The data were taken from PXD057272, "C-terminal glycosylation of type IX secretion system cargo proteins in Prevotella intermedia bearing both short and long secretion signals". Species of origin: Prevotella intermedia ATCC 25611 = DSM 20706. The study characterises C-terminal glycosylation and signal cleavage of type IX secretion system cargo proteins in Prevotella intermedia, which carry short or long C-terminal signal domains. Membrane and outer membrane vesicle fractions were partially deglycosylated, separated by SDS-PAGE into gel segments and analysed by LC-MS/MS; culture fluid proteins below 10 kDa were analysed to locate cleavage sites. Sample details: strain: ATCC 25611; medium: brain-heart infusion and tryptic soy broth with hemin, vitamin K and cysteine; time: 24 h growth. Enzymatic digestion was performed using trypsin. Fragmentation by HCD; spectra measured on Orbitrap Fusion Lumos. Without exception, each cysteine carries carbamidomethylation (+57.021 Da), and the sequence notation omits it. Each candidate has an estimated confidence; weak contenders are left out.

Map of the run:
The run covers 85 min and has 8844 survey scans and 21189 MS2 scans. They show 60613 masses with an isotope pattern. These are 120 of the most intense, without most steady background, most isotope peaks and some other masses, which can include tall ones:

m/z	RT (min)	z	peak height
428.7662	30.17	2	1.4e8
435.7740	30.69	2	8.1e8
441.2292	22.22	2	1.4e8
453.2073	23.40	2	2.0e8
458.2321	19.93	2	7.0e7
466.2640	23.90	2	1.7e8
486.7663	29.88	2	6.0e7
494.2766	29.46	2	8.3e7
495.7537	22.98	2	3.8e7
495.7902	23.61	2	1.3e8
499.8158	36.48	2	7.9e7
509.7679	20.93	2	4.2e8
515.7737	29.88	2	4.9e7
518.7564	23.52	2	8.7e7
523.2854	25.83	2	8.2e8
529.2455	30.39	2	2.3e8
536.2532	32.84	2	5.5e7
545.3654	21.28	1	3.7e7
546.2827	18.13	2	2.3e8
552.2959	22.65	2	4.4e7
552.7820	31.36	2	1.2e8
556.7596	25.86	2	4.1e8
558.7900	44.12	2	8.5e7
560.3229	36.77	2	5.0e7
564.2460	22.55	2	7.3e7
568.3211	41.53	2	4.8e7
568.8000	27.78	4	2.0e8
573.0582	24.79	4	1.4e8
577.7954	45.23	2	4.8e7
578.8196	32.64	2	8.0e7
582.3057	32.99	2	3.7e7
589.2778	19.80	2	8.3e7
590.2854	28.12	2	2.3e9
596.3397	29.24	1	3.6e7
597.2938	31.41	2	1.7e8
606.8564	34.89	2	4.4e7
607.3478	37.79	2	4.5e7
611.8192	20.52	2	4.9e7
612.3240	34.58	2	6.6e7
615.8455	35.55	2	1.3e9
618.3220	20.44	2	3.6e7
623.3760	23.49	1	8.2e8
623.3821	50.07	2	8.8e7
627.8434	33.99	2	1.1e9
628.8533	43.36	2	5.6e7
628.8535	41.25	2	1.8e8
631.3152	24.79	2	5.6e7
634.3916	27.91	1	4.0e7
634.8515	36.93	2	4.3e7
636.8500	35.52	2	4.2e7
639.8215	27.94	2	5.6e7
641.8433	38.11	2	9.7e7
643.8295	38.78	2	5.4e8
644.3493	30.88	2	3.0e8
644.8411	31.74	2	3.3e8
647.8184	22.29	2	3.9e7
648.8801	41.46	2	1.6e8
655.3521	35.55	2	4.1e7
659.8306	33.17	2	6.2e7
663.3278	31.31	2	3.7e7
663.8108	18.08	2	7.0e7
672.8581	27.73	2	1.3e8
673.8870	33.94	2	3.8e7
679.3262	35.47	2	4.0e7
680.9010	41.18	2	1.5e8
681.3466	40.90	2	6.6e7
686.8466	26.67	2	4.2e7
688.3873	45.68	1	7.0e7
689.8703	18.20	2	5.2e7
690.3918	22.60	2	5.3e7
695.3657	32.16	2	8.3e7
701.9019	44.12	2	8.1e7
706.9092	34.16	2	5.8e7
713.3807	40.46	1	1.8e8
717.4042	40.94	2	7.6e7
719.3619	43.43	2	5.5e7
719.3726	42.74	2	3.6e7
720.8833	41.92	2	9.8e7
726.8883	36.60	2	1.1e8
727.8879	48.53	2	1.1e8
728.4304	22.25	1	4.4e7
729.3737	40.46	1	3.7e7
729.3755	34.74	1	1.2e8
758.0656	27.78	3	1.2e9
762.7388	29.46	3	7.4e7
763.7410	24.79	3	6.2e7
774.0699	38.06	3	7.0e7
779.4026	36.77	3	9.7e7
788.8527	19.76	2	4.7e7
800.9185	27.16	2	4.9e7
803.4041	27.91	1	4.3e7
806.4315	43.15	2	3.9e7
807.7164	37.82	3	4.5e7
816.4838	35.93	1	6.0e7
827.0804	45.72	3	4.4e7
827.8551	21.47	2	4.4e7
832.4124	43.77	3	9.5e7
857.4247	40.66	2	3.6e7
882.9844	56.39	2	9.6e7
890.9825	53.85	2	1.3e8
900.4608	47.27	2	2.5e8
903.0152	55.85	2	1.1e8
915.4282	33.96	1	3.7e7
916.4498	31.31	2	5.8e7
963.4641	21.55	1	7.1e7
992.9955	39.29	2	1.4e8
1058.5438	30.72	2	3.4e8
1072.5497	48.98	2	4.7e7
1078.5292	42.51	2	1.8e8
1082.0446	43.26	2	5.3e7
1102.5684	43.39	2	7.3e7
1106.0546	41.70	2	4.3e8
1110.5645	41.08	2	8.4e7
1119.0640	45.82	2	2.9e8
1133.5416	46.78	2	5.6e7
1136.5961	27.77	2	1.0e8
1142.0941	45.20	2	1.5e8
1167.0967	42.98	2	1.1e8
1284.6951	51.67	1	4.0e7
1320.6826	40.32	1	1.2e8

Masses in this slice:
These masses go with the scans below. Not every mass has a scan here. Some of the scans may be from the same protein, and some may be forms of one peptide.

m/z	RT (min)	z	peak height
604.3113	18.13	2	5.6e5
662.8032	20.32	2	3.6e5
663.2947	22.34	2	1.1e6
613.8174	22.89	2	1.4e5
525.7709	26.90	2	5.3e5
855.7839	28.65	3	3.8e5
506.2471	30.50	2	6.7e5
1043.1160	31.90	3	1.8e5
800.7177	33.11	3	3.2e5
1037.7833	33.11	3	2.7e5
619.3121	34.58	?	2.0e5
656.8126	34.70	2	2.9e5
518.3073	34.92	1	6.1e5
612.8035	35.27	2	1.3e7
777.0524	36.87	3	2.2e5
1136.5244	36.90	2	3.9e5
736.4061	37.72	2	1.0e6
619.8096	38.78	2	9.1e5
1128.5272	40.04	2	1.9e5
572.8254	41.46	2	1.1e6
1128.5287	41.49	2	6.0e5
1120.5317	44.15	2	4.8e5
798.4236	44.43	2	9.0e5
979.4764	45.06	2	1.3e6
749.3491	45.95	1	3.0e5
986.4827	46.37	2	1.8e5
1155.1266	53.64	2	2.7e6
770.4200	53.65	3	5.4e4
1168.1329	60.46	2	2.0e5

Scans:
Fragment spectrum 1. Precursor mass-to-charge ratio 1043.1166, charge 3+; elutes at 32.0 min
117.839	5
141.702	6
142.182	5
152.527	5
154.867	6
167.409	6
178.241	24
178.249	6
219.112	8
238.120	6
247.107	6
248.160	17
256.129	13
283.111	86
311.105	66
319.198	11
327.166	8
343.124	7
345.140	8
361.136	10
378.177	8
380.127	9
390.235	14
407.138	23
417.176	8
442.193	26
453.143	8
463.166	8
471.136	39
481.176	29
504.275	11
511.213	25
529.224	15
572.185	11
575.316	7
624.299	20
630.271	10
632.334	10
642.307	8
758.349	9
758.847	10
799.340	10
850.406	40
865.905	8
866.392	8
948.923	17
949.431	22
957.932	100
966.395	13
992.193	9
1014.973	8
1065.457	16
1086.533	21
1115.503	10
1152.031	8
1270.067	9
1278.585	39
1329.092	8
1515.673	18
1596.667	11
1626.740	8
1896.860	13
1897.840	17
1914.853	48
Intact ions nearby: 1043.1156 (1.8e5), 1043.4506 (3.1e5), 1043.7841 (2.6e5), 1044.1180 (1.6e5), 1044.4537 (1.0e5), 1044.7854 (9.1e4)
Fragment assignments:
957.932,y19 2+
283.111,a2
311.105,b2
1914.853,y19
850.406,y9
1278.585,y26 2+
471.136,b3
442.193,int PASAD
407.138,b3-CH4SO
949.431,y19-H2O 2+ isotope
1086.533,y11
1515.673,y15
948.923,y19-H2O 2+
248.160,y2
1897.840,y19-NH3
529.224,int PASADS
390.235,y4
1896.860,y19-H2O
256.129,int PAS
319.198,y3
572.185,b4
504.275,y5
758.847,y15 2+ isotope
1115.503,y22 2+
632.334,y7
361.136,int SADS
758.349,y15 2+
1270.067,y26-NH3 2+
345.140,int ASAD
327.166,int PASA
575.316,y6
247.107,b2-CH4SO
238.120,int PAS-H2O
Peptide: M[Oxidation]YCTPASADSIPSSQGQEDHVSMGANAATK (confident)
From: Histidine ammonia-lyase (hutH, A0A3R7XML0)

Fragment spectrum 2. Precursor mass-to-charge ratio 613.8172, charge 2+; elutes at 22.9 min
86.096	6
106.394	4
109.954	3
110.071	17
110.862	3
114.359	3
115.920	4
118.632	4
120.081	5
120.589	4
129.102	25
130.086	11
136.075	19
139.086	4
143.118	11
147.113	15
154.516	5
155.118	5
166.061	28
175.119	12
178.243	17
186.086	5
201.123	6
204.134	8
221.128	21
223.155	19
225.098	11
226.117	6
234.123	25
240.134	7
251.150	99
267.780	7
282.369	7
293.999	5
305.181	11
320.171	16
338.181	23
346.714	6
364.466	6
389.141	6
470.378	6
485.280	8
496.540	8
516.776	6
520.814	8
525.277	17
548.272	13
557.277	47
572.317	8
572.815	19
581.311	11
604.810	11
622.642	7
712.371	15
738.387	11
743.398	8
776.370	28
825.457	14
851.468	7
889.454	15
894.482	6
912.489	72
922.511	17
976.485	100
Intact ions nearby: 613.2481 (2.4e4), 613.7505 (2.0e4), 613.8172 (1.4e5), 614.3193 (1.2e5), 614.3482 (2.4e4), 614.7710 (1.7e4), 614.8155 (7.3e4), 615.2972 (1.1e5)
Fragment assignments:
976.485,y9
251.150,b2
912.489,y9-CH4SO
557.277,y10 2+
776.370,y7
338.181,b3
223.155,a2
110.071,H immonium
525.277,y10-CH4SO 2+
320.171,b3-H2O
712.371,y7-CH4SO
889.454,y8
825.457,y8-CH4SO
548.272,y10-H2O 2+
175.119,y1
604.810,parent-H2O 2+
225.098,int HS
572.317,y5
485.280,y4
201.123,int SI
86.096,L/I immonium
Peptide: LHSIGM[Oxidation]SPNVR (confident)
From: Enoyl-[acyl-carrier-protein] reductase [NADH] (CLI71_03155, A0A1P8JJZ2)

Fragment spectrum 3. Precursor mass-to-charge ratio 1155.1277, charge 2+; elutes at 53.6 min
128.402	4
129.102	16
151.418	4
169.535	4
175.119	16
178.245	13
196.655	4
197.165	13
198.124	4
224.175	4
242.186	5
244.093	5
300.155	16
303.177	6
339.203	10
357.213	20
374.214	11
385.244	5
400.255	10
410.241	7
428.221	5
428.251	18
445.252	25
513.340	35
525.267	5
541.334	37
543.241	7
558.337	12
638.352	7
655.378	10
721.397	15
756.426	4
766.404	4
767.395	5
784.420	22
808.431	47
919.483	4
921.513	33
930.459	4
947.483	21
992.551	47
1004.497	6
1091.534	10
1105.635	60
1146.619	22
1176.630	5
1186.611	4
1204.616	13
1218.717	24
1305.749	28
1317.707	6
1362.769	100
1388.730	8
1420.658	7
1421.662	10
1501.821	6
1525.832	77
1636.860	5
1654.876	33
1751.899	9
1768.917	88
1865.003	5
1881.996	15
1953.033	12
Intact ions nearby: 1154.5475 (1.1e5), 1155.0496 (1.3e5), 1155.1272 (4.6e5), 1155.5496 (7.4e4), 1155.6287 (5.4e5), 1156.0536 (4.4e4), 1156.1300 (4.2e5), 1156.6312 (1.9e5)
Fragment assignments:
1362.769,y13
1768.917,y16
1525.832,y14
1105.635,y10
992.551,y9
808.431,y7
541.334,b5
513.340,a5
921.513,y8
1654.876,y15
1305.749,y12
445.252,y4
1218.717,y11
784.420,b7
1146.619,parent-NH3 2+
947.483,b8
357.213,b3
428.251,b4
300.155,int LDA
175.119,y1
721.397,y6
1881.996,y17
1204.616,b11
1953.033,y18
558.337,y5
374.214,y3
400.255,a4
1091.534,b10
655.378,b6
339.203,b3-H2O
1751.899,b16
1388.730,b13
638.352,b6-NH3
410.241,b4-H2O
1317.707,b12
303.177,y2
1004.497,b9
1501.821,b14
1636.860,y15-H2O
242.186,b2
244.093,int NE
428.221,y4-NH3
1865.003,b17
767.395,b7-NH3
1176.630,a11
385.244,int SILA
930.459,b8-NH3
756.426,a7
1186.611,b11-H2O
919.483,a8
766.404,b7-H2O
224.175,b2-H2O
Peptide: KLDAINEYGSILALSYIAAQR (confident)
From: Enoyl-[acyl-carrier-protein] reductase [NADH] (CLI71_03155, A0A1P8JJZ2)

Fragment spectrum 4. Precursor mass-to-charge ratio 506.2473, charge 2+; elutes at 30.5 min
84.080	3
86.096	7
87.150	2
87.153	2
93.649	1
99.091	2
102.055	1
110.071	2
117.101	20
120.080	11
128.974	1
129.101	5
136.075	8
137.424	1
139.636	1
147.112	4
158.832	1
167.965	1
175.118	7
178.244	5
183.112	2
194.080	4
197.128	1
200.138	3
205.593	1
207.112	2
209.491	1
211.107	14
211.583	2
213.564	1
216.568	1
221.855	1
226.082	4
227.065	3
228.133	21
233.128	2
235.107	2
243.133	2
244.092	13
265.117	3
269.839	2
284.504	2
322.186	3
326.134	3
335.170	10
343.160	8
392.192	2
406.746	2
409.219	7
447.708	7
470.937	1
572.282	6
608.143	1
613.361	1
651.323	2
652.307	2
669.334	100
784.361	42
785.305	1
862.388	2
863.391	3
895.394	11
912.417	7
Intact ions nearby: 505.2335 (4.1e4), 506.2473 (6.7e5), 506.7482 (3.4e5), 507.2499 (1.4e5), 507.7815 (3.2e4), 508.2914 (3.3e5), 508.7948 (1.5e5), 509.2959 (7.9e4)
Fragment assignments:
669.334,y5
784.361,y6
228.133,b2
211.107,b2-NH3
244.092,int QD
120.080,F immonium
895.394,y7-NH3
335.170,y5 2+
136.075,Y immonium
343.160,b3
175.118,y1
409.219,y3
912.417,y7
447.708,y7-H2O 2+
572.282,y4
200.138,a2
322.186,y2
326.134,b3-NH3
207.112,int SF-CO
392.192,y3-NH3
651.323,y5-H2O
652.307,y5-NH3
235.107,int SF
Peptide: VQDPYSFR (confident)
From: Histidine ammonia-lyase (hutH, A0A3R7XML0)

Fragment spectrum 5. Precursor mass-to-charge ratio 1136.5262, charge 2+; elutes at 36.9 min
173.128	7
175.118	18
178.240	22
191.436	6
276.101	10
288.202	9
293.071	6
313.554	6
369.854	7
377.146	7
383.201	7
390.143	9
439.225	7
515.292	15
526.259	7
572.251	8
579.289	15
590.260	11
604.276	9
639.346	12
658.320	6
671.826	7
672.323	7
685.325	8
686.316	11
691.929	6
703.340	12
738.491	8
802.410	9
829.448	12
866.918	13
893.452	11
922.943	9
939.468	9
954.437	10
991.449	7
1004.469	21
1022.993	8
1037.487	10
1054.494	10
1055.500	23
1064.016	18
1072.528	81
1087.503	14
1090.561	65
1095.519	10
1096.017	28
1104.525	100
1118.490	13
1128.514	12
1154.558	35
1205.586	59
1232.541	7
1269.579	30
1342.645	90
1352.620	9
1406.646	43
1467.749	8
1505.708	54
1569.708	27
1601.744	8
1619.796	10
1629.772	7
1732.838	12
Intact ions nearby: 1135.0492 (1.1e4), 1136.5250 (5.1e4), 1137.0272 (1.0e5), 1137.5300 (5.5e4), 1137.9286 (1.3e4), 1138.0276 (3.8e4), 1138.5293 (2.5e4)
Fragment assignments:
1104.525,parent-CH4SO 2+
1342.645,y13-CH4SO
1090.561,y11-CH4SO
1205.586,y12-CH4SO
1505.708,y14-CH4SO
1406.646,y13
1154.558,y11
1269.579,y12
1569.708,y14
175.118,y1
515.292,y5-CH4SO
579.289,y5
1118.490,b9
1732.838,y16-CH4SO
829.448,y8-CH4SO
639.346,b6-CH4SO
703.340,b6
590.260,b5
893.452,y8
686.316,b6-NH3
1054.494,b9-CH4SO
954.437,y17-NH3 2+
288.202,y2
939.468,b8-CH4SO
390.143,int M[Oxidation]QN
802.410,b7-CH4SO
572.251,b5-H2O
685.325,b6-H2O
377.146,int TM[Oxidation]Q
173.128,a2
1232.541,b11
526.259,b5-CH4SO
Peptide: VTM[Oxidation]QNLYHDGGFSNIGM[Oxidation]SLR (confident)
From: Enoyl-[acyl-carrier-protein] reductase [NADH] (CLI71_03155, A0A1P8JJZ2)

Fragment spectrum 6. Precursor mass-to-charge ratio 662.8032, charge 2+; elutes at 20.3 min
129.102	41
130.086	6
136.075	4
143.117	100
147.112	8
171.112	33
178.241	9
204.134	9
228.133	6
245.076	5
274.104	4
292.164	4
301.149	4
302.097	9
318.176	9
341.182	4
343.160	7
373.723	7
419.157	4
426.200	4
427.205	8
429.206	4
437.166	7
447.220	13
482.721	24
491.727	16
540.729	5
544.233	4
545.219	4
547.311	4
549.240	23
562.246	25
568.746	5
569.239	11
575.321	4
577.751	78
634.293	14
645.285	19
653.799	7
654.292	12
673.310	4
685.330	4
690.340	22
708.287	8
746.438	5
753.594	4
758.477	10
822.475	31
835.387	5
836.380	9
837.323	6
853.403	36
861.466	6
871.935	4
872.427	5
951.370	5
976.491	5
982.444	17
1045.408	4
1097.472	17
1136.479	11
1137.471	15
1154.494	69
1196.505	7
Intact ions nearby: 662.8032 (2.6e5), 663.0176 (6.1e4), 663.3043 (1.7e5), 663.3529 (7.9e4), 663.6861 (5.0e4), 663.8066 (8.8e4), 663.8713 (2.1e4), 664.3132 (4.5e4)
Fragment assignments:
143.117,a2
577.751,y10 2+
1154.494,y10
129.102,y1-H2O
853.403,y7
171.112,b2
562.246,y5
482.721,y8-H2O 2+
549.240,y9 2+
690.340,y6
1097.472,y9
982.444,y8
491.727,y8 2+
1137.471,y10-NH3
634.293,y11 2+
447.220,y4
654.292,parent-NH3 2+
1136.479,y10-H2O
569.239,y10-NH3 2+
204.134,y2
836.380,y7-NH3
302.097,int GDE
318.176,y3
427.205,y7 2+
147.112,y1
343.160,b4
653.799,parent-H2O 2+
228.133,b3
130.086,y1-NH3
568.746,y10-H2O 2+
540.729,y9-NH3 2+
835.387,y7-H2O
245.076,int DE
429.206,y4-H2O
292.164,int YK
136.075,Y immonium
673.310,y6-NH3
301.149,y3-NH3
545.219,y5-NH3
544.233,y5-H2O
Peptide: GIGDEYKDENGK (confident)
From: Enoyl-[acyl-carrier-protein] reductase [NADH] (CLI71_03155, A0A1P8JJZ2)

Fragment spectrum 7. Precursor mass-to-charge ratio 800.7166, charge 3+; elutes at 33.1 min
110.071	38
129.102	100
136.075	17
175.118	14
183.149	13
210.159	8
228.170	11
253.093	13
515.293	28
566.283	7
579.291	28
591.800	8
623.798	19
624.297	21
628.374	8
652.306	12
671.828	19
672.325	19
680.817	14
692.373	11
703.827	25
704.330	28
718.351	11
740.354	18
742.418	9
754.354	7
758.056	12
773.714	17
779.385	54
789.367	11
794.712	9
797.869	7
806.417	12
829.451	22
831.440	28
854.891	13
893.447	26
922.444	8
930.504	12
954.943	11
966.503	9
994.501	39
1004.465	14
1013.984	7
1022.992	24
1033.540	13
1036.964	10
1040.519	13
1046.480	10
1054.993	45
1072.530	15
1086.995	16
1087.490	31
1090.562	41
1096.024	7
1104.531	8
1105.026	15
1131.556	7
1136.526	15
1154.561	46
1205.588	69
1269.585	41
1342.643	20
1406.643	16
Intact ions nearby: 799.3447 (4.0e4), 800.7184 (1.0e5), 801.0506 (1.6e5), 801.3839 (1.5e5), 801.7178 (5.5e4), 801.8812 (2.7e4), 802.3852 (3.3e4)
Against scan 5, this peptide measures about 128.09 Da heavier. The peaks in common include scan 5's y1, y5, y8, y11, y12 and y13. Shifted by that mass: that scan's b5 to 718.351 (b6 here), b6 to 831.440 (b7 here).
Fragment assignments:
1205.588,y12-CH4SO
779.385,parent-CH4SO 3+
1154.561,y11
1054.993,y19-CH4SO 2+
1269.585,y12
1090.562,y11-CH4SO
994.501,b8
110.071,H immonium
1087.490,y19 2+ isotope
831.440,b7
579.291,y5
515.293,y5-CH4SO
704.330,y13 2+ isotope
893.447,y8
703.827,y13 2+
829.451,y8-CH4SO
624.297,b10 2+ isotope
1342.643,y13-CH4SO
672.325,y13-CH4SO 2+ isotope
623.798,b10 2+
671.828,y13-CH4SO 2+
136.075,Y immonium
1086.995,y19 2+
1406.643,y13
1105.026,y20-CH4SO 2+ isotope
1136.526,y20 2+
175.118,y1
680.817,b12 2+
253.093,int HD
854.891,b15 2+
1033.540,y10-CH4SO
1040.519,y9
806.417,y7
930.504,b8-CH4SO
652.306,b11 2+
228.170,b2
692.373,y6
718.351,b6
794.712,parent-H2O 3+
966.503,a8
742.418,y7-CH4SO
210.159,b2-H2O
628.374,y6-CH4SO
1104.531,y20-CH4SO 2+
754.354,b13 2+
1131.556,b9
566.283,b9 2+
797.869,b14 2+
Peptide: KVTM[Oxidation]QNLYHDGGFSNIGM[Oxidation]SLR (confident)
From: Enoyl-[acyl-carrier-protein] reductase [NADH] (CLI71_03155, A0A1P8JJZ2)

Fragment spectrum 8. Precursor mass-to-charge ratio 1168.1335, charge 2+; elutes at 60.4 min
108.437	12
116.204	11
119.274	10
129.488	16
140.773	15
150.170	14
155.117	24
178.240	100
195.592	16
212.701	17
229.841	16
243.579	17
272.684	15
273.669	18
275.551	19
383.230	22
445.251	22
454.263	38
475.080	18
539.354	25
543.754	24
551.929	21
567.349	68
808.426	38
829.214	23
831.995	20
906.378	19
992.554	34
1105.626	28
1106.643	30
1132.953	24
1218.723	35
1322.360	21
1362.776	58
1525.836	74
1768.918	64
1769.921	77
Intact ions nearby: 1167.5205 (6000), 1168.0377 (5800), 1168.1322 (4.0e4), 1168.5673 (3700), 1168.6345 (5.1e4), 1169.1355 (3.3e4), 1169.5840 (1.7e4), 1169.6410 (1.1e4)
Against scan 3, this peptide measures about 26.01 Da heavier. The peaks in common include scan 3's y4, y7, y9, y10, y11, y13, y14 and y16. Shifted by that mass: scan 3's b3 to 383.230, b4 to 454.263, b5 to 567.349.
Fragment assignments:
1769.921,y16 isotope
1525.836,y14
567.349,b5
1768.918,y16
1362.776,y13
454.263,b4
808.426,y7
1218.723,y11
992.554,y9
1105.626,y10
539.354,a5
155.117,b1
445.251,y4
383.230,b3
Peptide: [Delta:H(2)C(2)]-KLDAINEYGSILALSYIAAQR (likely)
From: Enoyl-[acyl-carrier-protein] reductase [NADH] (CLI71_03155, A0A1P8JJZ2), if the peptide is right

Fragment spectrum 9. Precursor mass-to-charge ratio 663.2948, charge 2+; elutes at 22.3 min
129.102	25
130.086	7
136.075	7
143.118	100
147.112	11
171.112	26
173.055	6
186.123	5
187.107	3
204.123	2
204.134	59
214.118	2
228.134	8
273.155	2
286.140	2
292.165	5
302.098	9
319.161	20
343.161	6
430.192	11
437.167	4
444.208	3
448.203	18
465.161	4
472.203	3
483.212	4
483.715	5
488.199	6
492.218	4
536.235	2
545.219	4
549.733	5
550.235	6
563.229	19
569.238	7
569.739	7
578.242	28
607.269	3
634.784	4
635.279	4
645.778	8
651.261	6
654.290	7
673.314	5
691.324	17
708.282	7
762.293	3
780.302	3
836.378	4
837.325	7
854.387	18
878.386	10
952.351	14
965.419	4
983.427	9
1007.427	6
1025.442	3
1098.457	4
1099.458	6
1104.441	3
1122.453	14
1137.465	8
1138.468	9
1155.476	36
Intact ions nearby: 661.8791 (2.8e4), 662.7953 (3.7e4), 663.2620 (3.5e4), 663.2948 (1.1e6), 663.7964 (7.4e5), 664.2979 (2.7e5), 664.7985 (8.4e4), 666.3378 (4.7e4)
Relative to scan 6, this peptide measures about 0.98 Da heavier. Recurring here: scan 6's b2, b3, b4, y1 and y2. Moved by the same mass: that scan's y3 to 319.161, y4 to 448.203, y5 to 563.229, y6 to 691.324, y7 to 854.387.
Fragment assignments:
143.118,a2
204.134,y2
1155.476,y10
578.242,y10 2+
171.112,b2
129.102,y1-H2O
319.161,y3
563.229,y5
448.203,y4
854.387,y7
691.324,y6
1122.453,b10
430.192,y4-H2O
147.112,y1
878.386,b8
302.098,int GDE
1138.468,y10-H2O isotope
983.427,y8
1137.465,y10-H2O
228.134,b3
130.086,y1-NH3
569.739,y10-H2O 2+ isotope
654.290,parent-H2O 2+
569.238,y10-H2O 2+
136.075,Y immonium
343.161,b4
173.055,int GD
550.235,y9 2+ isotope
1007.427,b9
488.199,int KDEN[Deamidated]
186.123,y2-H2O
549.733,y9 2+
292.165,int YK
673.314,y6-H2O
483.715,y8-H2O 2+ isotope
965.419,y8-H2O
465.161,int GDEY
483.212,y8-H2O 2+
634.784,y11 2+
836.378,y7-H2O
1098.457,y9
492.218,y8 2+
545.219,y5-H2O
187.107,y2-NH3
444.208,a5
472.203,b5
1104.441,b10-H2O
286.140,int IGD
536.235,int DEYK
Peptide: GIGDEYKDEN[Deamidated]GK (confident)
From: Enoyl-[acyl-carrier-protein] reductase [NADH] (CLI71_03155, A0A1P8JJZ2)

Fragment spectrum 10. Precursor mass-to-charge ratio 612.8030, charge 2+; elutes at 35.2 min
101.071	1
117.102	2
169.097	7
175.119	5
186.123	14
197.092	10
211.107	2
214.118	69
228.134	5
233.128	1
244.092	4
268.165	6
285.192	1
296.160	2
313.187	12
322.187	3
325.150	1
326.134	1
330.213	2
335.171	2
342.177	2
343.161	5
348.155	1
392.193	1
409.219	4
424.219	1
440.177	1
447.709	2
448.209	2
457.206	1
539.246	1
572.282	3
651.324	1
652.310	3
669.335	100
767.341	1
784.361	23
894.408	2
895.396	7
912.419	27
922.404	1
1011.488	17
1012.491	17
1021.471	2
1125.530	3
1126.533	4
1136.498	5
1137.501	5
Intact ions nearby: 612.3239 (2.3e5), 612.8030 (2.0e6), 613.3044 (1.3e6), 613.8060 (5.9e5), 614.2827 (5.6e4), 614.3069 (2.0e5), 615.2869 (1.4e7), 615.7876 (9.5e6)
Against scan 4, the neutral mass is about 213.11 Da heavier. Shared peaks include that scan's y1, y2, y3, y4, y5, y5 2+, y6 and y7.
Fragment assignments:
669.335,y5
214.118,b2
912.419,y7
784.361,y6
1012.491,y8 isotope
1011.488,y8
186.123,a2
313.187,b3
197.092,b2-NH3
895.396,y7-NH3
228.134,int VQ
343.161,int VQD
175.119,y1
409.219,y3
244.092,int QD
1126.533,y9 isotope
1125.530,y9
652.310,y5-NH3
572.282,y4
322.187,y2
296.160,b3-NH3
335.171,y5 2+
342.177,int NVQ
894.408,y7-H2O
447.709,y7-H2O 2+
767.341,y6-NH3
651.324,y5-H2O
424.219,b4-NH3
101.071,Q immonium
285.192,a3
457.206,int NVQD
539.246,b5-NH3
348.155,int PYS
392.193,y3-NH3
Peptide: VNVQDPYSFR (confident)
From: Histidine ammonia-lyase (hutH, A0A3R7XML0)

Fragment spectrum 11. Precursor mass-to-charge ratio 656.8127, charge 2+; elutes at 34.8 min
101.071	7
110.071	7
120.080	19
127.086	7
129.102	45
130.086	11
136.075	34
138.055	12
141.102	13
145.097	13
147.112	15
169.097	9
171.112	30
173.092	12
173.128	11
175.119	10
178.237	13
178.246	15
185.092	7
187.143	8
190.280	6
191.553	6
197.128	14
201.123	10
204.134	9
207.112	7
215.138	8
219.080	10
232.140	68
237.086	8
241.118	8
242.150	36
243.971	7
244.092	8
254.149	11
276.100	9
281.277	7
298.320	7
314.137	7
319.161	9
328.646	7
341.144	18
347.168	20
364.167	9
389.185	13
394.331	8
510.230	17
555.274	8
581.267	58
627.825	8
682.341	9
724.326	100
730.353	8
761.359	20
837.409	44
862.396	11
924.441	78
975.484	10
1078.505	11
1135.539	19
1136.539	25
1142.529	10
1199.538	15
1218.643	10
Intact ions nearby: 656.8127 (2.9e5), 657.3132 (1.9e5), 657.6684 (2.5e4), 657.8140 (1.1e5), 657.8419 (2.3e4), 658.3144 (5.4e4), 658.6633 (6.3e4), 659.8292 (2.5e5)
Fragment assignments:
232.140,y2
581.267,y5
136.075,Y immonium
171.112,b2
347.168,y3
510.230,y4
1199.538,y11
254.149,b3-H2O
175.119,y1
Peptide: IGTMSLEAYDGR (confident)
From: a variant or close relative of Histidine ammonia-lyase (hutH, A0A3R7XML0)

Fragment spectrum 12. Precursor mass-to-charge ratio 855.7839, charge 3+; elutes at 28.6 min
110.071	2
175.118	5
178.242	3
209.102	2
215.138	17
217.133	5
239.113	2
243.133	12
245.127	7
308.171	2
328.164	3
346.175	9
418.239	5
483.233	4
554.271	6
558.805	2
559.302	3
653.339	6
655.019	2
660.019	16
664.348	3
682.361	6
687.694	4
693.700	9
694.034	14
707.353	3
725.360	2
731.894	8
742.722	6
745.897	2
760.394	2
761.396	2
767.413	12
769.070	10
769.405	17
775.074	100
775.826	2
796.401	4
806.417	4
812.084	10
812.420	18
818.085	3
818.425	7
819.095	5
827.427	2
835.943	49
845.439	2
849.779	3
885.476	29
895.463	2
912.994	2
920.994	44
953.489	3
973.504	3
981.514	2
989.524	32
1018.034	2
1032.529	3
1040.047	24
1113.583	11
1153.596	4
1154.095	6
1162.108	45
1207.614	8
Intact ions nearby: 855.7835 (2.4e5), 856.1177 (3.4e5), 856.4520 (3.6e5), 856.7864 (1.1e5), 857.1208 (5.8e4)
Fragment assignments:
775.074,y21 3+
835.943,y15 2+
1162.108,y21 2+
920.994,y17 2+
989.524,y18 2+
885.476,y16 2+
1040.047,y19 2+
215.138,a2
243.133,b2
767.413,y14 2+
1113.583,y20 2+
346.175,int PFT
731.894,y13 2+
1207.614,y11
245.127,int PF
818.425,y22 3+ isotope
1154.095,y21-NH3 2+ isotope
682.361,y12 2+
653.339,int PFTHAV
742.722,y20 3+
554.271,int PFTHA
217.133,int PF-CO
418.239,y4
175.118,y1
483.233,int PFTH
796.401,b7
1153.596,y21-NH3 2+
849.779,parent-H2O 3+
1032.529,b9
328.164,int PFT-H2O
953.489,b17 2+
818.085,y22 3+
707.353,b6-H2O
973.504,y9
239.113,int TH
827.427,y8-H2O
308.171,int HAV
209.102,int HA
895.463,b8
845.439,y8
725.360,b6
110.071,H immonium
Peptide: IEPFTHAVHAVRPHQGQIETAAR (confident)
From: Histidine ammonia-lyase (hutH, A0A3R7XML0)

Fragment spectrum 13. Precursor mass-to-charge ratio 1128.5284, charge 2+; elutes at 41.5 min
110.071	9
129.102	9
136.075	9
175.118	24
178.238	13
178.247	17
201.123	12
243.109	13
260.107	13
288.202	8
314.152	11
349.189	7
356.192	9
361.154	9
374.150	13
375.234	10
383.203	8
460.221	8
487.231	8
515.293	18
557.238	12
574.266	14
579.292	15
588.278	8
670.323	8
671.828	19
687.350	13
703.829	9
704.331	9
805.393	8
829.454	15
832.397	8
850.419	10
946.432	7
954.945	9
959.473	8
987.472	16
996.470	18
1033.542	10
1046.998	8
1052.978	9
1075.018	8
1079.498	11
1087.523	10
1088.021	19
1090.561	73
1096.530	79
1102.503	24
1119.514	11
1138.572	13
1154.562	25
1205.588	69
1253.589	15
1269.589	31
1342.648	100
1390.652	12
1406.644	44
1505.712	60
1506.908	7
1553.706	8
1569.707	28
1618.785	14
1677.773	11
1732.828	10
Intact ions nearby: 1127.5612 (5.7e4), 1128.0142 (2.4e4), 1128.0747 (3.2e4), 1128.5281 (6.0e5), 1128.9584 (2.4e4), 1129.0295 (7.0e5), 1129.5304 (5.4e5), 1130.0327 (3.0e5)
Compared with scan 5, this peptide measures about 16.00 Da lighter. Shared peaks include that scan's y1, y2, y5, y11, y12, y13 and y14. Shifted by that mass: scan 5's b5 to 574.266, b6 to 687.350, b9 to 1102.503.
Fragment assignments:
1342.648,y13-CH4SO
1096.530,parent-CH4SO 2+
1090.561,y11-CH4SO
1205.588,y12-CH4SO
1505.712,y14-CH4SO
1406.644,y13
1269.589,y12
1569.707,y14
1154.562,y11
175.118,y1
1102.503,b9
671.828,y13-CH4SO 2+
515.293,y5-CH4SO
987.472,b8
829.454,y8-CH4SO
579.292,y5
574.266,b5
687.350,b6
374.150,int MQN
201.123,b2
557.238,b5-NH3
1677.773,b15
314.152,b3-H2O
1119.514,parent-H2O 2+
850.419,b7
1033.542,y10-CH4SO
375.234,y3
136.075,Y immonium
356.192,int QNL
361.154,int TMQ
704.331,y13 2+ isotope
110.071,H immonium
703.829,y13 2+
832.397,b7-H2O
288.202,y2
959.473,a8
487.231,int MQNL
460.221,b4
670.323,b6-NH3
Peptide: VTMQNLYHDGGFSNIGM[Oxidation]SLR (confident)
From: Enoyl-[acyl-carrier-protein] reductase [NADH] (CLI71_03155, A0A1P8JJZ2)

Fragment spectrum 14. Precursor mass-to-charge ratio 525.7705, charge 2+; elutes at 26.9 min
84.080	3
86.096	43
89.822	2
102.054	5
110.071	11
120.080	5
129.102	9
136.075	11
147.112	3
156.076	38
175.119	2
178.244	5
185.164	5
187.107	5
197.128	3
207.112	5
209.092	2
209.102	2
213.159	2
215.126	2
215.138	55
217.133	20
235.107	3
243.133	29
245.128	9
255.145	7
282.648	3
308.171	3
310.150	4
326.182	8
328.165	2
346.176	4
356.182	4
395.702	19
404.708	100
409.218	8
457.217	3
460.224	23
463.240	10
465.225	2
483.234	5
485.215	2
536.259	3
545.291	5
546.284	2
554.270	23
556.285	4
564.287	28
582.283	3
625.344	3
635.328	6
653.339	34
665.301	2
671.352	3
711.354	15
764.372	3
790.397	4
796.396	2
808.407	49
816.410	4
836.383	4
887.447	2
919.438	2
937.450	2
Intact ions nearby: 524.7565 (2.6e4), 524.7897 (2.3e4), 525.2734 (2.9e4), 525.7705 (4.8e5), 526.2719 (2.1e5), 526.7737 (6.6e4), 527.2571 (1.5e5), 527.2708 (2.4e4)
Against scan 12, this peptide measures about 1514.80 Da lighter. The peaks in common include that scan's b2 and b7. Shifted by that mass, divided by the ion's charge: scan 12's y19 2+ to 282.648 (y5 2+ here), y20 2+ to 356.182 (y6 2+ here), y21 2+ to 404.708 (y7 2+ here).
Fragment assignments:
404.708,y7 2+
215.138,a2
808.407,y7
86.096,L/I immonium
156.076,y1
653.339,int PFTHAV
243.133,b2
564.287,y5
554.270,int PFTHA
460.224,y8-H2O 2+
217.133,int PF-CO
395.702,y7-H2O 2+
711.354,y6
110.071,H immonium
463.240,y4
245.128,int PF
409.218,int THAV
326.182,y3
255.145,y2
483.234,int PFTH
102.054,E immonium
120.080,F immonium
790.397,y7-H2O
310.150,int THA
356.182,y6 2+
346.176,int PFT
308.171,y3-H2O
282.648,y5 2+
457.217,int FTHA
209.102,int HA
796.396,b7
919.438,y8-H2O
937.450,y8
328.165,int PFT-H2O
Peptide: IEPFTHAVH (confident)
From: Histidine ammonia-lyase (hutH, A0A3R7XML0)

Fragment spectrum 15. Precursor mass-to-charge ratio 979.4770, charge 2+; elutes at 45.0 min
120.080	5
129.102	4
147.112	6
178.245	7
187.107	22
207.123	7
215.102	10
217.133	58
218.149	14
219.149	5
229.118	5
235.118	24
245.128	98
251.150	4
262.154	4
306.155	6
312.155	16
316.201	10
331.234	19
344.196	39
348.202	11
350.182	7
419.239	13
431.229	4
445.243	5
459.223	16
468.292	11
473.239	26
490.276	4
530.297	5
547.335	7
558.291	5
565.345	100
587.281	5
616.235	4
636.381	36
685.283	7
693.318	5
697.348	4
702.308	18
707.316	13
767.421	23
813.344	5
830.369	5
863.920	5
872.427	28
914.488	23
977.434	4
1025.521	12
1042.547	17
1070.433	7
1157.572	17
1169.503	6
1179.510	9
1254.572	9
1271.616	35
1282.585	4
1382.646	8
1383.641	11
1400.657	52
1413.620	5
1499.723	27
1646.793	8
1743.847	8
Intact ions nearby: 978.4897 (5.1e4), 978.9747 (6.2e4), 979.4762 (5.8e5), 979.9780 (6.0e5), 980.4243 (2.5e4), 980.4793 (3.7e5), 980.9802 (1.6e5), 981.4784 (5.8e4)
Fragment assignments:
565.345,y5
245.128,int PF
217.133,int PF-CO
1400.657,y12
344.196,int VPF
636.381,y6
1271.616,y11
872.427,y15 2+
1499.723,y13
473.239,int PFVE
235.118,int PH
767.421,y7
914.488,y8
187.107,a2
331.234,y3
702.308,int PFVEND
1042.547,y9
1157.572,y10
459.223,b4
312.155,b3
218.149,y2
419.239,int APHI
1025.521,y9-NH3
1383.641,y12-NH3
348.202,int PHI
468.292,y4
215.102,b2
1382.646,y12-H2O
1646.793,y14
1743.847,y15
207.123,int PH-CO
306.155,int APH
147.112,y1
863.920,y15-NH3 2+
558.291,b5
229.118,int VE
587.281,int PFVEN
120.080,F immonium
530.297,a5
431.229,a4
129.102,y1-H2O
251.150,int HI
Peptide: DVPFVENDQFMAPHIAK (confident)
From: Histidine ammonia-lyase (hutH, A0A3R7XML0)

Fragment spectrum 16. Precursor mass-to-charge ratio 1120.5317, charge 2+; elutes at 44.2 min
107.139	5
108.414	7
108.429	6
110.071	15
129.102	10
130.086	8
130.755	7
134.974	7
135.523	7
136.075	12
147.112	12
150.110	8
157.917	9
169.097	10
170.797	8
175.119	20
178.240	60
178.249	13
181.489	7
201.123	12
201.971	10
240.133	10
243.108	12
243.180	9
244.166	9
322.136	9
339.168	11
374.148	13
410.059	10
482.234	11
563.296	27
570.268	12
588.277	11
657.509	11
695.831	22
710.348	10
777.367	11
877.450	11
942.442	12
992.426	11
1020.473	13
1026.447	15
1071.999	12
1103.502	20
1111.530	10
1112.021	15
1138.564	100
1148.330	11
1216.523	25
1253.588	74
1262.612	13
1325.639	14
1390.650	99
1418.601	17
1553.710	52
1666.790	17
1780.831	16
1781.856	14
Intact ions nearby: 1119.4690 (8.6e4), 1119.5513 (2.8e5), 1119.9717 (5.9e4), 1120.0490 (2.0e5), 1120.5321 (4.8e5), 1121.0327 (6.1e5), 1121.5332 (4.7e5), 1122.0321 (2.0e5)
Against scan 13, the neutral mass is about 15.99 Da lighter. Recurring here: scan 13's b2 and y1. Moved by the same mass, divided by the ion's charge: scan 13's y5 to 563.296, y11 to 1138.564, y12 to 1253.588, y13 to 1390.650, y13 2+ to 695.831.
Fragment assignments:
1138.564,y11
1390.650,y13
1253.588,y12
1553.710,y14
563.296,y5
1216.523,b11
695.831,y13 2+
175.119,y1
1666.790,y15
1780.831,y16
1112.021,parent-NH3 2+
110.071,H immonium
1020.473,y18 2+
374.148,int MQN
243.108,int QN
201.123,b2
136.075,Y immonium
877.450,y8
777.367,y14 2+
1111.530,parent-H2O 2+
Peptide: VTMQNLYHDGGFSNIGMSLR (confident)
From: Enoyl-[acyl-carrier-protein] reductase [NADH] (CLI71_03155, A0A1P8JJZ2)

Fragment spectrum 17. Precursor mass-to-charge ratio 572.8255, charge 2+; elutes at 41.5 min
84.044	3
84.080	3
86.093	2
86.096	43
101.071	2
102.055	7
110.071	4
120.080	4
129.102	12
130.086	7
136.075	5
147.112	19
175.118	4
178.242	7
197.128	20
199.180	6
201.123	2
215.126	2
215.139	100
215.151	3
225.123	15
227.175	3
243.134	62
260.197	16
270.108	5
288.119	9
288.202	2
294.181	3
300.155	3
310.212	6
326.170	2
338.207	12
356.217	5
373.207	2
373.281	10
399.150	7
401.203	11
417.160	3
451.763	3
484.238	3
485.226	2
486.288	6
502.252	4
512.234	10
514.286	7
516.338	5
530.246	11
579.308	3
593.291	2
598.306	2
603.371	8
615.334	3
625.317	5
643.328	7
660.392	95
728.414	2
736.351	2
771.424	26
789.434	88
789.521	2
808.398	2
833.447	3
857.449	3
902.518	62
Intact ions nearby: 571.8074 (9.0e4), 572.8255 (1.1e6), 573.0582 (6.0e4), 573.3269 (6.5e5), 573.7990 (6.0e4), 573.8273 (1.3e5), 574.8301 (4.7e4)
Fragment assignments:
215.139,a2
660.392,y6
789.434,y7
243.134,b2
902.518,y8
86.096,L/I immonium
771.424,y7-H2O
147.112,y1
260.197,y2
225.123,b2-H2O
338.207,b3-H2O
129.102,y1-H2O
401.203,int GSE[Methyl]L
373.281,y3
288.119,int GSE[Methyl]
603.371,y5
102.055,a1
130.086,y1-NH3
199.180,int LL-CO
356.217,b3
270.108,int GSE[Methyl]-H2O
516.338,y4
227.175,int LL
417.160,int EGSE[Methyl]
300.155,int LEG
84.080,K-NH3 immonium
451.763,y8 2+
84.044,E-H2O immonium
Peptide: ELLEGSE[Methyl]LIK (probable)
From: Histidine ammonia-lyase (hutH, A0A3R7XML0)

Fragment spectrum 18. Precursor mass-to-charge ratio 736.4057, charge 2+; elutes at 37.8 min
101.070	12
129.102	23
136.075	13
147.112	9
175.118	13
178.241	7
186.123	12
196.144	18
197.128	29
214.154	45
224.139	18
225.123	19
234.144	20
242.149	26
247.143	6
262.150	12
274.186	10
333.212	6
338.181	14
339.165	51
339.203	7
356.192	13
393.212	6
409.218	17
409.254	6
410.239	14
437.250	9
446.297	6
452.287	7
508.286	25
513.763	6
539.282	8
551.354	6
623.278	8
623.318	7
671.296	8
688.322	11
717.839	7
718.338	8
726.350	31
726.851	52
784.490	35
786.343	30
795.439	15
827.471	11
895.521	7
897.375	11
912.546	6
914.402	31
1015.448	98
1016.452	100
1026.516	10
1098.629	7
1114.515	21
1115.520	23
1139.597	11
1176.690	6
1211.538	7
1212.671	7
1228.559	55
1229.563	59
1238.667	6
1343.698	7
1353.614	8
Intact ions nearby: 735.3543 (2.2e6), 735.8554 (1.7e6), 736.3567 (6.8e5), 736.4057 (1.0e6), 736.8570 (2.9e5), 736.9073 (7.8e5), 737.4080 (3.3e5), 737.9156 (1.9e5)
Fragment assignments:
784.490,y7
129.102,y1-H2O
234.144,y2
101.070,Q immonium
1139.597,b9
688.322,b5
1026.516,b8
147.112,y1
671.296,b5-NH3
1212.671,y10
895.521,y8-NH3
1343.698,y11
1098.629,y9
446.297,y4
1238.667,b10
513.763,b8 2+
333.212,y3
912.546,y8
Peptide: KMNWQPIQLVSK (probable)
From: Histidine ammonia-lyase (hutH, A0A3R7XML0)

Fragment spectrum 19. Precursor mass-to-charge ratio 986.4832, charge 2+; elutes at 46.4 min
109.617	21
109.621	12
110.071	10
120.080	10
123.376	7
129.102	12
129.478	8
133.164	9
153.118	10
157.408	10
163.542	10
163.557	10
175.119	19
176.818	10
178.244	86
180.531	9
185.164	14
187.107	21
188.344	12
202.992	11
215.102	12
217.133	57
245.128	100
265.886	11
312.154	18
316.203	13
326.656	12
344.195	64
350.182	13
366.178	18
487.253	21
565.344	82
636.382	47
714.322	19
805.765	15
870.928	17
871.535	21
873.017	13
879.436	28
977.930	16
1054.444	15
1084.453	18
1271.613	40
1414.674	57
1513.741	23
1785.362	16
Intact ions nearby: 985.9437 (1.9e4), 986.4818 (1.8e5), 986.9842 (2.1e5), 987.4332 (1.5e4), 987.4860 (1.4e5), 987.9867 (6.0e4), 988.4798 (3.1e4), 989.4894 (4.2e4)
Fragment assignments:
565.344,y5
344.195,int VPF
1414.674,y12
636.382,y6
1271.613,y11
879.436,y15 2+
1513.741,y13
187.107,a2
487.253,int PFVE[Methyl]
312.154,b3
870.928,y15-NH3 2+
129.102,y1-H2O
215.102,b2
110.071,H immonium
120.080,F immonium
Peptide: DVPFVE[Methyl]NDQFMAPHIAK (possible)
From: Histidine ammonia-lyase (hutH, A0A3R7XML0), if the peptide is right

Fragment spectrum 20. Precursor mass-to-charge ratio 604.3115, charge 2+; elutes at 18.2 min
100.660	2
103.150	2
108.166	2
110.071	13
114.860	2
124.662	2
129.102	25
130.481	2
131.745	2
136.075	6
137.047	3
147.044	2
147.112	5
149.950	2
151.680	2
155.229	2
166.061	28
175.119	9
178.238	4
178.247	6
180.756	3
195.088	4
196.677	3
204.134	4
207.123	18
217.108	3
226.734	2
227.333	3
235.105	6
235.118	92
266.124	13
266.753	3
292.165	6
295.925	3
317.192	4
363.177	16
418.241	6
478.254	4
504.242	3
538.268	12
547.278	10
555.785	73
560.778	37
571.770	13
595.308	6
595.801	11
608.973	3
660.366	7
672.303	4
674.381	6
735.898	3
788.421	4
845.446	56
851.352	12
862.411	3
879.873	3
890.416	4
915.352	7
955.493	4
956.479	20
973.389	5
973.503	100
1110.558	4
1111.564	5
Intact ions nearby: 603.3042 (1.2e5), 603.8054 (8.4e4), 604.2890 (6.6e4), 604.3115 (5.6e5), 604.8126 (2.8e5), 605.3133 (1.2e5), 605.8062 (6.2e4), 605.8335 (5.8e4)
Against scan 12, this peptide measures about 1357.72 Da lighter. Shared peaks include that scan's y1, y4, y8 and y9.
Fragment assignments:
973.503,y9
235.118,b2
555.785,y10 2+
845.446,y8
956.479,y9-NH3
207.123,a2
363.177,b3
110.071,H immonium
266.124,int HQ
595.801,parent-NH3 2+
547.278,y5
175.119,y1
660.366,y6
418.241,y4
595.308,parent-H2O 2+
1111.564,y10 isotope
478.254,y9-H2O 2+
1110.558,y10
788.421,y7
317.192,y3
955.493,y9-H2O
217.108,b2-H2O
Peptide: PHQGQIETAAR (confident)
From: Histidine ammonia-lyase (hutH, A0A3R7XML0)

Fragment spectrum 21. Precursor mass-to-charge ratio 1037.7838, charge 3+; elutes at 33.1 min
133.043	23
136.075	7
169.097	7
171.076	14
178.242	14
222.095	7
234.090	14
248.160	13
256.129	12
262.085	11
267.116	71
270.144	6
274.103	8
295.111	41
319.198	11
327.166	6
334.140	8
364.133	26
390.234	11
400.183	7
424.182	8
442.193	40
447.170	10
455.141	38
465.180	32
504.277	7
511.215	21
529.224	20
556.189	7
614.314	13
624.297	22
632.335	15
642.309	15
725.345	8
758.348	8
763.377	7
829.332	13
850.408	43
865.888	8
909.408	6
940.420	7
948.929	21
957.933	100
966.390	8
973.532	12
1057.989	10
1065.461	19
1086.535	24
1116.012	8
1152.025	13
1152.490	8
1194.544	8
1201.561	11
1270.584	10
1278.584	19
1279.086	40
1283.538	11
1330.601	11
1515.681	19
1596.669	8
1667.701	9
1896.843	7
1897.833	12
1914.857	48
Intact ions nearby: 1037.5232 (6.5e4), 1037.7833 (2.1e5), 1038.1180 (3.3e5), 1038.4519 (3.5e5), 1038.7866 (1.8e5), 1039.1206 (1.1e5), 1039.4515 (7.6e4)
Compared with scan 1, this peptide measures about 16.00 Da lighter. Recurring here: that scan's y7, y9, y11, y15, y15 2+, y19, y19 2+ and y26 2+. Shifted by that mass: that scan's b2 to 295.111, b3 to 455.141, b4 to 556.189.
Fragment assignments:
957.933,y19 2+
267.116,a2
1914.857,y19
850.408,y9
295.111,b2
442.193,int PASAD
1279.086,y26 2+ isotope
455.141,b3
1086.535,y11
133.043,C(cam) immonium
948.929,y19-H2O 2+
529.224,int PASADS
1278.584,y26 2+
1515.681,y15
632.335,y7
234.090,int CT-CO
248.160,y2
256.129,int PAS
1897.833,y19-NH3
319.198,y3
262.085,int CT
1330.601,y13
1201.561,y12
390.234,y4
1057.989,y21 2+
865.888,y17 2+
1194.544,y24 2+
758.348,y15 2+
1596.669,b15
274.103,int SAD
763.377,y8
136.075,Y immonium
504.277,y5
556.189,b4
169.097,int PA
400.183,int PSSQ
1896.843,y19-H2O
270.144,int TPA
327.166,int PASA
909.408,y18 2+
Peptide: MYCTPASADSIPSSQGQEDHVSMGANAATK (confident)
From: Histidine ammonia-lyase (hutH, A0A3R7XML0)

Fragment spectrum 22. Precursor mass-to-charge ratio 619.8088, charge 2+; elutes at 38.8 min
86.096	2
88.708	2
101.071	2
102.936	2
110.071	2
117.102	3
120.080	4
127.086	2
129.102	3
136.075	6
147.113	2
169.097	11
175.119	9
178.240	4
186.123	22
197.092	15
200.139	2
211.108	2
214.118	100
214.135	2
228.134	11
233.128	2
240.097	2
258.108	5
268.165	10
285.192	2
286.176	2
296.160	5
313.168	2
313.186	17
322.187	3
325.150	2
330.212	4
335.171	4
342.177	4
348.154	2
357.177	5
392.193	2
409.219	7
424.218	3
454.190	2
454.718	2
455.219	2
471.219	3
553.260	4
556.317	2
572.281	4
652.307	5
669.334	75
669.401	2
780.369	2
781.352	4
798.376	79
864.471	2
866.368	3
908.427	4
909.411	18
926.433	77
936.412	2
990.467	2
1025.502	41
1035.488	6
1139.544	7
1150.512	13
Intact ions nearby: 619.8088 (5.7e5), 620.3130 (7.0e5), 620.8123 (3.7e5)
Fragment assignments: none
Peptide: unassigned

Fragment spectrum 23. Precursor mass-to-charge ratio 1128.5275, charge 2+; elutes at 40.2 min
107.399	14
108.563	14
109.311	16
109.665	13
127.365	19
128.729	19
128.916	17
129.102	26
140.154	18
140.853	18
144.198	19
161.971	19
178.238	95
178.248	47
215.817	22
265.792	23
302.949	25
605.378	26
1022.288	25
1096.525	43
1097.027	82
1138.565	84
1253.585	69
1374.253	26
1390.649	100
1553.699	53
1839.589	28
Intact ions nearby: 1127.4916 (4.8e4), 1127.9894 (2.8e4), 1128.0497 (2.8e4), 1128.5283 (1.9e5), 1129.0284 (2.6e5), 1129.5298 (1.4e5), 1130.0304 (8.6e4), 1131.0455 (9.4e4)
Against scan 5, the neutral mass is about 16.00 Da lighter. Moved by the same mass: scan 5's y11 to 1138.565, y12 to 1253.585, y13 to 1390.649, y14 to 1553.699.
Fragment assignments:
1390.649,y13
1138.565,y11
1097.027,parent-CH4SO 2+ isotope
1253.585,y12
1553.699,y14
1096.525,parent-CH4SO 2+
Peptide: VTM[Oxidation]QNLYHDGGFSNIGMSLR (possible)
From: Enoyl-[acyl-carrier-protein] reductase [NADH] (CLI71_03155, A0A1P8JJZ2), if the peptide is right

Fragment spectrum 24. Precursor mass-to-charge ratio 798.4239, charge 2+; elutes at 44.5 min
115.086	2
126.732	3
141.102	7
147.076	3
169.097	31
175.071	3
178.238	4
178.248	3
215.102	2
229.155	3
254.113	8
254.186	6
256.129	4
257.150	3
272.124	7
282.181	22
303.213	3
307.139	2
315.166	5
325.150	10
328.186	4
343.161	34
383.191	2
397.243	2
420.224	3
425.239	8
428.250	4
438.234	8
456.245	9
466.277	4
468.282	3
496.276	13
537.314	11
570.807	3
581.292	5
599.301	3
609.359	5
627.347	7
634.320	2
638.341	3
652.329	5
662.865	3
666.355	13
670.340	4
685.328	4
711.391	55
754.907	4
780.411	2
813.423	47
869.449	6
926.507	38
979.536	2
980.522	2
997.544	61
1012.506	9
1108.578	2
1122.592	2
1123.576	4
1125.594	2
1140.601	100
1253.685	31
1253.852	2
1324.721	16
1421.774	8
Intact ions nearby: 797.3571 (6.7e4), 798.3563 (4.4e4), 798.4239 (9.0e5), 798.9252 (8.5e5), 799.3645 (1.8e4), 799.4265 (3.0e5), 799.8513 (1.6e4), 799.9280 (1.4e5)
Fragment assignments:
1140.601,y9
997.544,y8
711.391,y12 2+
813.423,y6
926.507,y7
343.161,b4
169.097,int PA
1253.685,y10
282.181,int PAI
1324.721,y11
496.276,int PAIE[Methyl]A
666.355,y5
537.314,y4
325.150,b4-H2O
456.245,b5
425.239,int PAIE[Methyl]
254.113,b3-H2O
1421.774,y12
438.234,b5-H2O
627.347,y10 2+
141.102,int PA-CO
272.124,b3
581.292,b6-H2O
609.359,int PAIE[Methyl]AI
315.166,a4
652.329,b7-H2O
428.250,a5
466.277,y3
1123.576,y9-NH3
754.907,y13 2+
256.129,int SPA
328.186,int AIE[Methyl]
670.340,b7
257.150,int IE[Methyl]
303.213,y2
147.076,a2
599.301,b6
570.807,y9 2+
175.071,b2
229.155,int IE[Methyl]-CO
662.865,y11 2+
980.522,y8-NH3
215.102,int E[Methyl]A
1122.592,y9-H2O
979.536,y8-H2O
Peptide: SSPAIE[Methyl]AIFEAYRK (probable)
From: Histidine ammonia-lyase (hutH, A0A3R7XML0)

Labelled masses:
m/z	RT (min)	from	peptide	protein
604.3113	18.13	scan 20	PHQGQIETAAR	hutH
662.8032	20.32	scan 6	GIGDEYKDENGK	Enoyl-[acyl-carrier-protein] reductase [NADH] (A0A1P8JJZ2)
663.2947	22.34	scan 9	GIGDEYKDEN[Deamidated]GK	Enoyl-[acyl-carrier-protein] reductase [NADH] (A0A1P8JJZ2)
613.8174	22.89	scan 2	LHSIGM[Oxidation]SPNVR	Enoyl-[acyl-carrier-protein] reductase [NADH] (A0A1P8JJZ2)
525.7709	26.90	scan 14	IEPFTHAVH	hutH
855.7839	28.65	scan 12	IEPFTHAVHAVRPHQGQIETAAR	hutH
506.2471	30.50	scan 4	VQDPYSFR	hutH
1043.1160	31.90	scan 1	M[Oxidation]YCTPASADSIPSSQGQEDHVSMGANAATK	hutH
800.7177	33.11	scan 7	KVTM[Oxidation]QNLYHDGGFSNIGM[Oxidation]SLR	Enoyl-[acyl-carrier-protein] reductase [NADH] (A0A1P8JJZ2)
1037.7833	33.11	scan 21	MYCTPASADSIPSSQGQEDHVSMGANAATK	hutH
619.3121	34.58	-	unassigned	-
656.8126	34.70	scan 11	IGTMSLEAYDGR	a variant or close relative of hutH
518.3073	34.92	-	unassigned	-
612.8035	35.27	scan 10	VNVQDPYSFR	hutH
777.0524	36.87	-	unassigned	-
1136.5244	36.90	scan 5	VTM[Oxidation]QNLYHDGGFSNIGM[Oxidation]SLR	Enoyl-[acyl-carrier-protein] reductase [NADH] (A0A1P8JJZ2)
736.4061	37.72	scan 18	KMNWQPIQLVSK	hutH
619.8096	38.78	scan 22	unassigned	-
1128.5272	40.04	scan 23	VTM[Oxidation]QNLYHDGGFSNIGMSLR (uncertain)	Enoyl-[acyl-carrier-protein] reductase [NADH] (A0A1P8JJZ2), if the peptide is right
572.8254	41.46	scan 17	ELLEGSE[Methyl]LIK	hutH
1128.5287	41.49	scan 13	VTMQNLYHDGGFSNIGM[Oxidation]SLR	Enoyl-[acyl-carrier-protein] reductase [NADH] (A0A1P8JJZ2)
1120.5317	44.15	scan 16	VTMQNLYHDGGFSNIGMSLR	Enoyl-[acyl-carrier-protein] reductase [NADH] (A0A1P8JJZ2)
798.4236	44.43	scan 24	SSPAIE[Methyl]AIFEAYRK	hutH
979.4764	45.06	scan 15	DVPFVENDQFMAPHIAK	hutH
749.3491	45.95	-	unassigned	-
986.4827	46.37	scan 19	DVPFVE[Methyl]NDQFMAPHIAK (only a guess)	hutH, if the peptide is right
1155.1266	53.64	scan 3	KLDAINEYGSILALSYIAAQR	Enoyl-[acyl-carrier-protein] reductase [NADH] (A0A1P8JJZ2)
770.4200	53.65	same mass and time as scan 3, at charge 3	KLDAINEYGSILALSYIAAQR	Enoyl-[acyl-carrier-protein] reductase [NADH] (A0A1P8JJZ2)
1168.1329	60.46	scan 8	[Delta:H(2)C(2)]-KLDAINEYGSILALSYIAAQR (uncertain)	Enoyl-[acyl-carrier-protein] reductase [NADH] (A0A1P8JJZ2), if the peptide is right

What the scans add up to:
- Scans 1, 4, 10, 11, 12, 14, 15, 17, 18, 20, 21 and 24: 11 peptides of Histidine ammonia-lyase (hutH, A0A3R7XML0) or of its close relatives. Scan 19 may belong here too.
- Scans 2, 3, 5, 6, 7, 9, 13 and 16: 5 peptides of Enoyl-[acyl-carrier-protein] reductase [NADH] (CLI71_03155, A0A1P8JJZ2). These scans cover residues 92-102, 135-155, 243-263 and 271-282 of its 286 residues. Scans 8 and 23 may belong here too.